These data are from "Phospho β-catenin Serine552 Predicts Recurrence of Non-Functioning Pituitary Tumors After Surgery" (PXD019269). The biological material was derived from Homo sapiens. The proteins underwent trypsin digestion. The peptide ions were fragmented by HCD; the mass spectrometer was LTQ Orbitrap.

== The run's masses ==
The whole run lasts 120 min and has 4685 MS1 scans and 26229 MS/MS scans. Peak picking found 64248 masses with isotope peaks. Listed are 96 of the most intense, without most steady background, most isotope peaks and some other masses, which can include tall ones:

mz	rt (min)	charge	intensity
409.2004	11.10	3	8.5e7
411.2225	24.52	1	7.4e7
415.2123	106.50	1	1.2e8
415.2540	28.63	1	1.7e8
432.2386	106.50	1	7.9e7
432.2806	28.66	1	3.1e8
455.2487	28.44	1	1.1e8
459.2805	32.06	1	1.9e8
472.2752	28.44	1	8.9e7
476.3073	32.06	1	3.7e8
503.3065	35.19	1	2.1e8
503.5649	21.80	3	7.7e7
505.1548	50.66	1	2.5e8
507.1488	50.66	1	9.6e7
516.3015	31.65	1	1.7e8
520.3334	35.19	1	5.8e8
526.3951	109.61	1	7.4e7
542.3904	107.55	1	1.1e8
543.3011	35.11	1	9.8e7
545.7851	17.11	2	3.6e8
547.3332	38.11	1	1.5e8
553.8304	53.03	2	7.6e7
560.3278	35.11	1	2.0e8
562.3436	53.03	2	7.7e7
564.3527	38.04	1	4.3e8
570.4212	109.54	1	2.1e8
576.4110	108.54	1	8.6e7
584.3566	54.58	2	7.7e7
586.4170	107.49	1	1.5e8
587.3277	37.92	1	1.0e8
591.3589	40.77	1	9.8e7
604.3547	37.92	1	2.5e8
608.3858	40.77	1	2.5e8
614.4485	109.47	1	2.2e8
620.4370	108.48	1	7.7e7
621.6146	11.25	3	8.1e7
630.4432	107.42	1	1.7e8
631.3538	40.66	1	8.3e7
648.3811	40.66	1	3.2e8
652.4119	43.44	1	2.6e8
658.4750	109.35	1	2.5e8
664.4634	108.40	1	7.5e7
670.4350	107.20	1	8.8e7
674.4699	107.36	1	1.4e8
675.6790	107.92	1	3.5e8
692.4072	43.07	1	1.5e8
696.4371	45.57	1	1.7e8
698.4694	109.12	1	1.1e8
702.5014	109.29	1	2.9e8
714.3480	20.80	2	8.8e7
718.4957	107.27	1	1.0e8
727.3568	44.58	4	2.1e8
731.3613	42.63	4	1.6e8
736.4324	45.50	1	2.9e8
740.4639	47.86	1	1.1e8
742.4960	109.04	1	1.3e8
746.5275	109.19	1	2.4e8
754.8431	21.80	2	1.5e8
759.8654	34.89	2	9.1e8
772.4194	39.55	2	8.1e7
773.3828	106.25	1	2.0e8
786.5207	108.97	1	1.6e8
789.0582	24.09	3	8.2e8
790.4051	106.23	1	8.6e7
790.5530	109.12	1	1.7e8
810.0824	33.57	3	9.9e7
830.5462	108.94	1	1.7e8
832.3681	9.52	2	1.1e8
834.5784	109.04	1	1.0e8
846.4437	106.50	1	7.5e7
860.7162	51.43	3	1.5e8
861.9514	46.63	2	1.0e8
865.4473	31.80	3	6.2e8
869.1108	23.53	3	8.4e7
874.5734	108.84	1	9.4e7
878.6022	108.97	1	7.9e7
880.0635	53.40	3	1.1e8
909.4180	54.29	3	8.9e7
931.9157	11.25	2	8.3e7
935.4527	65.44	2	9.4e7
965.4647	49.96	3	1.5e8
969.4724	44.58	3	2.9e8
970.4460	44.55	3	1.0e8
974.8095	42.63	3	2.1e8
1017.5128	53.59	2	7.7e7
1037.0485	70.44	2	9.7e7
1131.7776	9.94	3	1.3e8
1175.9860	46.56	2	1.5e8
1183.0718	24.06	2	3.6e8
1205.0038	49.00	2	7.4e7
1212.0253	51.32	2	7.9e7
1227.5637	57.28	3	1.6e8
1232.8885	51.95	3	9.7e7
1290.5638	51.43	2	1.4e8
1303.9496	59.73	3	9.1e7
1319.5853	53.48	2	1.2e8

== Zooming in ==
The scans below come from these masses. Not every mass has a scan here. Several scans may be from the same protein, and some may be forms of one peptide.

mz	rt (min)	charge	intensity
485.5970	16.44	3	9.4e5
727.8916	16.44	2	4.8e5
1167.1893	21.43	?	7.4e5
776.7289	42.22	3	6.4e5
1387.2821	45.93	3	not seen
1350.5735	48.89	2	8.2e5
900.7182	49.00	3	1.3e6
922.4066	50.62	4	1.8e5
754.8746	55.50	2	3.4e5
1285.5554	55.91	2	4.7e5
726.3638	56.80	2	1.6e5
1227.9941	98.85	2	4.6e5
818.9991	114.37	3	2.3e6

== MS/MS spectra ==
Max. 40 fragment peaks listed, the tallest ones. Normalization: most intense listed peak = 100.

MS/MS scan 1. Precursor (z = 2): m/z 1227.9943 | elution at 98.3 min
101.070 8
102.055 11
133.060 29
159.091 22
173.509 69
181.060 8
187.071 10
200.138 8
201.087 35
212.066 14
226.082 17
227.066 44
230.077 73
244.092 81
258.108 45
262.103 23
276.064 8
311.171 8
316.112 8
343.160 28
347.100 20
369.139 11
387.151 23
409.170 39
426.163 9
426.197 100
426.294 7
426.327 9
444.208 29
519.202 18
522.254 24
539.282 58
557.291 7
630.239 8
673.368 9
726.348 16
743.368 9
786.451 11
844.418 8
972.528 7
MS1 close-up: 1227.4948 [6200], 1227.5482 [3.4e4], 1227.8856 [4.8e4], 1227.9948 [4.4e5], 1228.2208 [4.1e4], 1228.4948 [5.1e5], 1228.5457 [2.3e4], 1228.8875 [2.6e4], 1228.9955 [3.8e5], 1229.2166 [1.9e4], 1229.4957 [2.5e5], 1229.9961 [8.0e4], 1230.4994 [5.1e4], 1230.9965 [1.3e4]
Annotation:
133.060 y1 +N
262.103 y2 +E
519.202 y5 +EGA
230.077 b2 +DN
343.160 b3 +L
444.208 b4 +T
557.291 b5 +L
743.368 b6 +W
844.418 b7 +T
244.092 y2-H2O
316.112 y3-NH3
212.066 b2-H2O
426.197 b4-H2O
539.282 b5-H2O
726.348 b6-NH3
187.071 int GE
201.087 int AE
258.108 int AGE
276.064 int C(cam)D
347.100 int C(cam)DA
387.151 int AGEE
102.055 imm(E)
159.091 imm(W)
First choice: DNLTLWTSDSAGEEC(cam)DAAEGAEN
Confidence in the match: 90%
From: 14-3-3 protein theta (YWHAQ, P27348)

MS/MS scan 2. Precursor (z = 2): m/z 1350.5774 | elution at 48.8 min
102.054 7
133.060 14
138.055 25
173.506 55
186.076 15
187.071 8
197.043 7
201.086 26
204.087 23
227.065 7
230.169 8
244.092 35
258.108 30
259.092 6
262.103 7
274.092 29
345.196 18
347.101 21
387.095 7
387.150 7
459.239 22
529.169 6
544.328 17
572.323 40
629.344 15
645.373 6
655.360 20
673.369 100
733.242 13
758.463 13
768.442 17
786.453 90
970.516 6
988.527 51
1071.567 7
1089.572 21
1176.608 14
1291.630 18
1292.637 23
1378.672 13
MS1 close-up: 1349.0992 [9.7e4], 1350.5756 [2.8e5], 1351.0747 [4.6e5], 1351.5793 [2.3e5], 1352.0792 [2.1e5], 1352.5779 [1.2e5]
Against scan 1, this peptide measures about 245.17 Da heavier. Shared peaks include scan 1's y1 and y2. Moved by the same mass: that scan's b6 to 988.527, b7 to 1089.572.
Annotation:
133.060 y1 +N
262.103 y2 +E
345.196 b1 +(tmt)-D
459.239 b2 +N
572.323 b3 +L
673.369 b4 +T
786.453 b5 +L
988.527 b6 +W(ox)
1089.572 b7 +T
1176.608 b8 +S
1291.630 b9 +D
1378.672 b10 +S
244.092 y2-H2O
655.360 b4-H2O
768.442 b5-H2O
970.516 b6-H2O
1071.567 b7-H2O
544.328 a3
645.373 a4
758.463 a5
187.071 int GE
201.086 int AE
258.108 int AGE
259.092 int EE
347.101 int C(cam)DA
387.150 int AGEE
102.054 imm(E)
230.169 intact tag
1292.637 b9 13C
First choice: (tmt)-DNLTLW(ox)TSDSAGEEC(cam)DAAEGAEN
Confidence in the match: 90%
From: 14-3-3 protein theta (YWHAQ, P27348)

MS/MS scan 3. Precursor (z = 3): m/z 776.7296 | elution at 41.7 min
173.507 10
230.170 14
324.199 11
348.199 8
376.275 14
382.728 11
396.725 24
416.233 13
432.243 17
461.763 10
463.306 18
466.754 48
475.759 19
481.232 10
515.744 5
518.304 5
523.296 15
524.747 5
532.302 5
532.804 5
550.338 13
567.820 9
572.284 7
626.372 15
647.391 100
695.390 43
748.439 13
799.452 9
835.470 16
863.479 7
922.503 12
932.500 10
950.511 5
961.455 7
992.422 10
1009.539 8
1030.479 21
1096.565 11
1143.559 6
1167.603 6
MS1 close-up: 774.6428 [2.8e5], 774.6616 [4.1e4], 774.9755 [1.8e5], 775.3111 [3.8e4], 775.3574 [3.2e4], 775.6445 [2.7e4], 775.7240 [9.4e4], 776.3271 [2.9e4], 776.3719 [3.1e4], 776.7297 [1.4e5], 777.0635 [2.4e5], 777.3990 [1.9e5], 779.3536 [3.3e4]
Annotation:
376.275 y1 +K(tmt)
463.306 y2 +S
550.338 y3 +S
647.391 y4 +P
324.199 y4(2+)
748.439 y5 +T
835.470 y6 +S
922.503 y7 +S
1009.539 y8 +S
1096.565 y9 +S
1167.603 y10 +A
416.233 b2 +(tmt)-DA
626.372 b4 +PI
961.455 b7 +S(ph)PA
695.390 b5-H3PO4
863.479 b7-H3PO4
950.511 b8-H3PO4
1030.479 b8-H2O
1143.559 b9-H2O
230.170 intact tag
First choice: (tmt)-DAPIS(ph)PASIASSSSTPSSK(tmt)
Confidence in the match: 99%
From: Transducin-like enhancer protein 4 (TLE4, Q04727)

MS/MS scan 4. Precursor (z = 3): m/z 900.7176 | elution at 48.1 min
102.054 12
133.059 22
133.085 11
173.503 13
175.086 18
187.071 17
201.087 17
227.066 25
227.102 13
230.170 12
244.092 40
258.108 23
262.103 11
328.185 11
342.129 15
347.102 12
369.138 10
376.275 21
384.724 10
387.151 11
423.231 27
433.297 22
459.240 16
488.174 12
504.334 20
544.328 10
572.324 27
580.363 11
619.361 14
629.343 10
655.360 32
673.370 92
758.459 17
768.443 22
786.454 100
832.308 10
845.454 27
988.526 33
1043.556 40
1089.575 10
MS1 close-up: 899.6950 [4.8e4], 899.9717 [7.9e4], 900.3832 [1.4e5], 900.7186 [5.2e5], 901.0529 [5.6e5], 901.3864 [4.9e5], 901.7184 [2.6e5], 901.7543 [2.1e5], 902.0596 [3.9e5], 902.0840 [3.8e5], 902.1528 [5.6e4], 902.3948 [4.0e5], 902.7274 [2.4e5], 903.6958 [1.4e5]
Annotation:
133.059 y1 +N
262.103 y2 +E
459.240 b2 +(tmt)-DN
572.324 b3 +L
673.370 b4 +T
786.454 b5 +L
988.526 b6 +W(ox)
1089.575 b7 +T
244.092 y2-H2O
655.360 b4-H2O
768.443 b5-H2O
544.328 a3
758.459 a5
187.071 int GE
201.087 int AE
258.108 int AGE
347.102 int C(cam)DA
387.151 int AGEE
102.054 imm(E)
230.170 intact tag
First choice: (tmt)-DNLTLW(ox)TSDSAGEEC(cam)DAAEGAEN
Confidence in the match: 40%
From: 14-3-3 protein theta (YWHAQ, P27348), if the peptide is right

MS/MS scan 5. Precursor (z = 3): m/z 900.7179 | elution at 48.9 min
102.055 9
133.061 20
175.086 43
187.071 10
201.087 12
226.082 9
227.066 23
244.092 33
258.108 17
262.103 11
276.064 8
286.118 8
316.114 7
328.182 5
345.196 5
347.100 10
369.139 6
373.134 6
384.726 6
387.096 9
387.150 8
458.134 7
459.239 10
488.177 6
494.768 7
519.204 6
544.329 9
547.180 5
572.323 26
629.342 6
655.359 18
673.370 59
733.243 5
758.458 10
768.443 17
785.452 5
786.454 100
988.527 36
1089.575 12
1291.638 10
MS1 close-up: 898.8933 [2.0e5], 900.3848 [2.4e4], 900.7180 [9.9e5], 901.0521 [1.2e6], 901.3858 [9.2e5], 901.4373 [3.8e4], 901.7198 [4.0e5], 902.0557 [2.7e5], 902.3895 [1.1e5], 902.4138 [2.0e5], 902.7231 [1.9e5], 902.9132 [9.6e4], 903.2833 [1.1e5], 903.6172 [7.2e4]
The same neutral mass as scan 2, at another charge and at about the same time. Shared peaks include scan 2's b3, b4, b5, b6, b7, b9, y1 and y2.
Annotation:
133.061 y1 +N
262.103 y2 +E
519.204 y5 +EGA
345.196 b1 +(tmt)-D
459.239 b2 +N
572.323 b3 +L
673.370 b4 +T
786.454 b5 +L
988.527 b6 +W(ox)
1089.575 b7 +T
1291.638 b9 +SD
244.092 y2-H2O
316.114 y3-NH3
373.134 y4-NH3
655.359 b4-H2O
768.443 b5-H2O
544.329 a3
758.458 a5
187.071 int GE
201.087 int AE
258.108 int AGE
276.064 int C(cam)D
347.100 int C(cam)DA
387.150 int AGEE
102.055 imm(E)
First choice: (tmt)-DNLTLW(ox)TSDSAGEEC(cam)DAAEGAEN
Confidence in the match: 90%
From: 14-3-3 protein theta (YWHAQ, P27348)

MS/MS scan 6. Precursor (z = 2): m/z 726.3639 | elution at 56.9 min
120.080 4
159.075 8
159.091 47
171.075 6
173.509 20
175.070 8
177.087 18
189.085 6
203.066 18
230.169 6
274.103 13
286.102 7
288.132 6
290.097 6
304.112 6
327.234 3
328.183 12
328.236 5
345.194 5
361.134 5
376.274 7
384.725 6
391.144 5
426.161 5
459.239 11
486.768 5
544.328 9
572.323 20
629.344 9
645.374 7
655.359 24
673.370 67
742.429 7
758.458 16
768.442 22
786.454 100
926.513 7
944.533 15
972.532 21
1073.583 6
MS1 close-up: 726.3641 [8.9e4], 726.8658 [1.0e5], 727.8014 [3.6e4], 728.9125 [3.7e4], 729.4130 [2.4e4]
Compared with scan 5, this peptide measures about 1248.42 Da lighter. Recurring here: scan 5's b1, b2, b3, b4 and b5.
Annotation:
177.087 y2 +SA
345.194 b1 +(tmt)-D
459.239 b2 +N
572.323 b3 +L
673.370 b4 +T
786.454 b5 +L
972.532 b6 +W
1073.583 b7 +T
159.075 y2-H2O
274.103 y3-H2O
361.134 y4-H2O
655.359 b4-H2O
768.442 b5-H2O
544.328 a3
645.374 a4
758.458 a5
944.533 a6
171.075 int TS-H2O
175.070 int SD-CO
189.085 int TS
203.066 int SD
286.102 int TSD-H2O
288.132 int WT
290.097 int SDS
304.112 int TSD
391.144 int TSDS
159.091 imm(W)
230.169 intact tag
First choice: (tmt)-DNLTLWTSDSA
Confidence in the match: 99%
From: 14-3-3 protein theta (YWHAQ, P27348)

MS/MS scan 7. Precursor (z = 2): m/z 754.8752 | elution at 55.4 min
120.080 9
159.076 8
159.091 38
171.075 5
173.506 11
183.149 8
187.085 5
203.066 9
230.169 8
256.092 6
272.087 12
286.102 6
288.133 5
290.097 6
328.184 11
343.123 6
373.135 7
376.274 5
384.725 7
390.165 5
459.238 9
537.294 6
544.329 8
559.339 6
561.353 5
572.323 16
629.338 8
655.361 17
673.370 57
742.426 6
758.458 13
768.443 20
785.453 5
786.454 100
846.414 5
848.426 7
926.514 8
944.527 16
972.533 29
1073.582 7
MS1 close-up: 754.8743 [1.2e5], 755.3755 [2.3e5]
Relative to scan 6, the neutral mass is about 57.02 Da heavier. Shared peaks include scan 6's b2, b3, b4, b5, b6 and b7.
Annotation:
459.238 b2 +(tmt)-DN
572.323 b3 +L
673.370 b4 +T
786.454 b5 +L
972.533 b6 +W
1073.582 b7 +T
655.361 b4-H2O
768.443 b5-H2O
544.329 a3
758.458 a5
159.076 int SA
203.066 int SD
272.087 int SDS-H2O
288.133 int WT
290.097 int SDS
159.091 imm(W)
230.169 intact tag
First choice: (tmt)-DNLTLWTSDSAG
Confidence in the match: 99%
From: 14-3-3 protein theta (YWHAQ, P27348)

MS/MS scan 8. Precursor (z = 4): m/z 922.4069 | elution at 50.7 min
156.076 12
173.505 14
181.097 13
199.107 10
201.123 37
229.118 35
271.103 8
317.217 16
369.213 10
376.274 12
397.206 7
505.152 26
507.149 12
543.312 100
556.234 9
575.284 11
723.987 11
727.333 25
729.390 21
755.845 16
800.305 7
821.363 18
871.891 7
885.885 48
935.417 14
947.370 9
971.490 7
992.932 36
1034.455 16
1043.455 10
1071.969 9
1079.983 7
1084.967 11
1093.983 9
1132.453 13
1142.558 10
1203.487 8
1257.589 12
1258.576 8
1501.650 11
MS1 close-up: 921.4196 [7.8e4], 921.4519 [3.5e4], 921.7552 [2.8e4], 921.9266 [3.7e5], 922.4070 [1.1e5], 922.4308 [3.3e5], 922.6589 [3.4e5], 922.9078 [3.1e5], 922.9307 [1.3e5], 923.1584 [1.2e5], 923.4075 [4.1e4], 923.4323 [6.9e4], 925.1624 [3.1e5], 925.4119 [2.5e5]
Annotation:
156.076 y1 +H
271.103 y2 +D
556.234 y5 +ADV
800.305 y7 +ED
947.370 y8 +F
1132.453 y10 +GQ
1203.487 y11 +A
575.284 b3 +(tmt)-TED
727.333 b10(2+)
755.845 b11(2+) +G
821.363 b12(2+) +M
885.885 b13(2+) +E
935.417 b14(2+) +V
992.932 b15(2+) +D
1043.455 b16(2+) +T
1093.983 b17(2+) +T
1034.455 b16-H2O(2+)
1084.967 b17-H2O(2+)
181.097 int TP-H2O
199.107 int TP
201.123 int SI
229.118 int EV
369.213 int PTVA
First choice: (tmt)-TEDSIRDYEDGMEVDTTPTVAGQFEDADVDH
Confidence in the match: 99%
From: Methylosome subunit pICln (CLNS1A, P54105)

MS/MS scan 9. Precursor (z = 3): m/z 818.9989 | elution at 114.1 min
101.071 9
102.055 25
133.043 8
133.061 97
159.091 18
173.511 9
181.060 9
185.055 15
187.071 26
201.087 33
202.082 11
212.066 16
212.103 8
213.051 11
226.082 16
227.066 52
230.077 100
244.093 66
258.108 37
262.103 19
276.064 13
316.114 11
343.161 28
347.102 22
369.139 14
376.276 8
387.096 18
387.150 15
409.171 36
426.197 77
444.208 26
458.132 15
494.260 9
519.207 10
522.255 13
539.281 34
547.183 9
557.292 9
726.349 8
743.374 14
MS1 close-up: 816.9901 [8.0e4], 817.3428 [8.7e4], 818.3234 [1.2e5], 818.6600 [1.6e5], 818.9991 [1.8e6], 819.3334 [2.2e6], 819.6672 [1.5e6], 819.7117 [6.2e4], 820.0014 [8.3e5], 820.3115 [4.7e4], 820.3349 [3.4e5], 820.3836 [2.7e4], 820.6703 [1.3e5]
The same neutral mass as scan 1, in a different charge state, but 16 min later. Shared peaks include that scan's b2, b3, b4, b5, b6, y1, y2 and y5.
Annotation:
133.061 y1 +N
262.103 y2 +E
519.207 y5 +EGA
230.077 b2 +DN
343.161 b3 +L
444.208 b4 +T
557.292 b5 +L
743.374 b6 +W
244.093 y2-H2O
316.114 y3-NH3
212.066 b2-H2O
213.051 b2-NH3
426.197 b4-H2O
539.281 b5-H2O
726.349 b6-NH3
202.082 a2
187.071 int GE
201.087 int AE
258.108 int AGE
276.064 int C(cam)D
347.102 int C(cam)DA
387.150 int AGEE
102.055 imm(E)
133.043 imm(C(cam))
159.091 imm(W)
First choice: DNLTLWTSDSAGEEC(cam)DAAEGAEN
Confidence in the match: 90%
From: 14-3-3 protein theta (YWHAQ, P27348)

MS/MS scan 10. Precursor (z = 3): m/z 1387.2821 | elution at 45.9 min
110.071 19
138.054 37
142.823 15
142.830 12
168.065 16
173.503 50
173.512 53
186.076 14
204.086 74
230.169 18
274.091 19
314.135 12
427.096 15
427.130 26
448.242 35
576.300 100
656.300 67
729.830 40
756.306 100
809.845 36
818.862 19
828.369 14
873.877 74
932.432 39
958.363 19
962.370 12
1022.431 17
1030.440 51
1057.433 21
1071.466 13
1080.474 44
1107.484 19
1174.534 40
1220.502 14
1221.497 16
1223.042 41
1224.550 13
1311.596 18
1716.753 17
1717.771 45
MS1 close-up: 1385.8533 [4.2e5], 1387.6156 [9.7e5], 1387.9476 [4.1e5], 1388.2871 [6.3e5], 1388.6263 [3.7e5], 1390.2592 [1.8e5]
Annotation:
756.306 y6
958.363 y8 +SD
1057.433 y9 +V
1220.502 y10 +Y
1716.753 y16
448.242 b2 +(tmt)-SM
576.300 b3 +Q
932.432 b7
1174.534 b9 +QN
1311.596 b10 +H
656.300 b10(2+)
729.830 b11(2+) +F
809.845 b12(2+) +C(cam)
873.877 b13(2+) +Q
1030.440 b16(2+) +PTD
1071.466 b17-NH3(2+)
314.135 int PTD
110.071 imm(H)
230.169 intact tag
1221.497 y10 13C
First choice: (tmt)-SMQPGSDQNHFC(cam)QPTDVAVDPGTGAIYVSDGYC(cam)NSR
Confidence in the match: 90%
From: Peptidyl-glycine alpha-amidating monooxygenase (PAM, P19021)

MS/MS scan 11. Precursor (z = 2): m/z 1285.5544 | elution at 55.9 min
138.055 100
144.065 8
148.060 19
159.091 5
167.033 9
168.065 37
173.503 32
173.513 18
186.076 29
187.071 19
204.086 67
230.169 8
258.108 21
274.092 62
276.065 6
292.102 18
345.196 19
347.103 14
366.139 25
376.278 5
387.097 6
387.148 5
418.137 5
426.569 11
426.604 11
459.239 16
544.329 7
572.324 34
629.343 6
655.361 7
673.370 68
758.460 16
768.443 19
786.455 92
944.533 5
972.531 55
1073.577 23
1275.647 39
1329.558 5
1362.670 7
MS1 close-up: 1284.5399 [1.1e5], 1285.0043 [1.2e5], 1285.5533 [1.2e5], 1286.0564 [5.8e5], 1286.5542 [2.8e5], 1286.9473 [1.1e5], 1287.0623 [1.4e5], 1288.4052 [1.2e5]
Compared with scan 7, this peptide measures about 1061.36 Da heavier. The peaks in common include scan 7's b2, b3, b4, b5, b6 and b7.
Annotation:
148.060 y1 +E
345.196 b1 +(tmt)-D
459.239 b2 +N
572.324 b3 +L
673.370 b4 +T
786.455 b5 +L
972.531 b6 +W
1073.577 b7 +T
1275.647 b9 +SD
1362.670 b10 +S
258.108 y3-H2O
387.148 y4-H2O
655.361 b4-H2O
768.443 b5-H2O
544.329 a3
758.460 a5
944.533 a6
187.071 int GE
276.065 int C(cam)D
347.103 int C(cam)DA
418.137 int C(cam)DAA
159.091 imm(W)
230.169 intact tag
First choice: (tmt)-DNLTLWTSDSAGEEC(cam)DAAEGAE
Confidence in the match: 90%
From: 14-3-3 protein theta (YWHAQ, P27348)

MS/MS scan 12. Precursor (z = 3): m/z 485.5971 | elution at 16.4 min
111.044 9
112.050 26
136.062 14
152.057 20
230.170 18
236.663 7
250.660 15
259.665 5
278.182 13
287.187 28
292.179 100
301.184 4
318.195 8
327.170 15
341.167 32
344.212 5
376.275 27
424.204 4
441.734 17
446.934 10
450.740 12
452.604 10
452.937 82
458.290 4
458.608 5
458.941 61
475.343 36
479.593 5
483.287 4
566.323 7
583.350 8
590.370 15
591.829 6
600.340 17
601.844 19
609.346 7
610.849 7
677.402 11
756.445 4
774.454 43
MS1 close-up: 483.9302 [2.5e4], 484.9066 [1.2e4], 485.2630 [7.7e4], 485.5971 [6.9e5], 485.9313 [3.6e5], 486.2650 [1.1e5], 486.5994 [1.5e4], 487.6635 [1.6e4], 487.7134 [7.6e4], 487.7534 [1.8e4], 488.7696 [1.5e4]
Annotation:
376.275 y1 +K(tmt)
475.343 y2 +V
590.370 y3 +D
677.402 y4 +S
774.454 y5 +P
344.212 b1 +(tmt)-N
250.660 b2(2+) +R
341.167 b3(2+) +T(ph)
756.445 y5-H2O
483.287 b2-NH3
583.350 b3-H3PO4
292.179 b3-H3PO4(2+)
424.204 b5-H2O(2+)
441.734 b6-H3PO4(2+)
452.937 parent-H3PO4(3+)
479.593 parent-H2O(3+)
230.170 intact tag
First choice: (tmt)-NRT(ph)PSDVK(tmt)
Confidence in the match: 99%
From: Acidic leucine-rich nuclear phosphoprotein 32 family member A (ANP32A, P39687) (or a close relative)

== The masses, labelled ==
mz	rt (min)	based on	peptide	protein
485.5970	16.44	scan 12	(tmt)-NRT(ph)PSDVK(tmt)	ANP32A (or a close relative)
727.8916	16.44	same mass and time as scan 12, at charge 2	(tmt)-NRT(ph)PSDVK(tmt)	ANP32A (or a close relative)
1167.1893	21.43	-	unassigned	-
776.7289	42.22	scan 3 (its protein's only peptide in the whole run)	(tmt)-DAPIS(ph)PASIASSSSTPSSK(tmt)	TLE4 (rests on one peptide)
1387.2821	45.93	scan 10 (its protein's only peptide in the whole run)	(tmt)-SMQPGSDQNHFC(cam)QPTDVAVDPGTGAIYVSDGYC(cam)NSR	PAM (rests on one peptide)
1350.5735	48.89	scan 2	(tmt)-DNLTLW(ox)TSDSAGEEC(cam)DAAEGAEN	YWHAQ
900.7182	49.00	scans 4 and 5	(tmt)-DNLTLW(ox)TSDSAGEEC(cam)DAAEGAEN	YWHAQ
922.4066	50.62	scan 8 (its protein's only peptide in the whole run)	(tmt)-TEDSIRDYEDGMEVDTTPTVAGQFEDADVDH	CLNS1A (rests on one peptide)
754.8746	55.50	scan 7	(tmt)-DNLTLWTSDSAG	YWHAQ
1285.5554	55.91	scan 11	(tmt)-DNLTLWTSDSAGEEC(cam)DAAEGAE	YWHAQ
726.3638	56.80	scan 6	(tmt)-DNLTLWTSDSA	YWHAQ
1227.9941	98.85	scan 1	DNLTLWTSDSAGEEC(cam)DAAEGAEN	YWHAQ
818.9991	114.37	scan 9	DNLTLWTSDSAGEEC(cam)DAAEGAEN	YWHAQ

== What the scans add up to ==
- Scans 1, 2, 5, 6, 7, 9 and 11: 4 peptides of 14-3-3 protein theta (YWHAQ, P27348). These scans cover residues 223-245 of its 245 residues. Scan 4 may belong here too.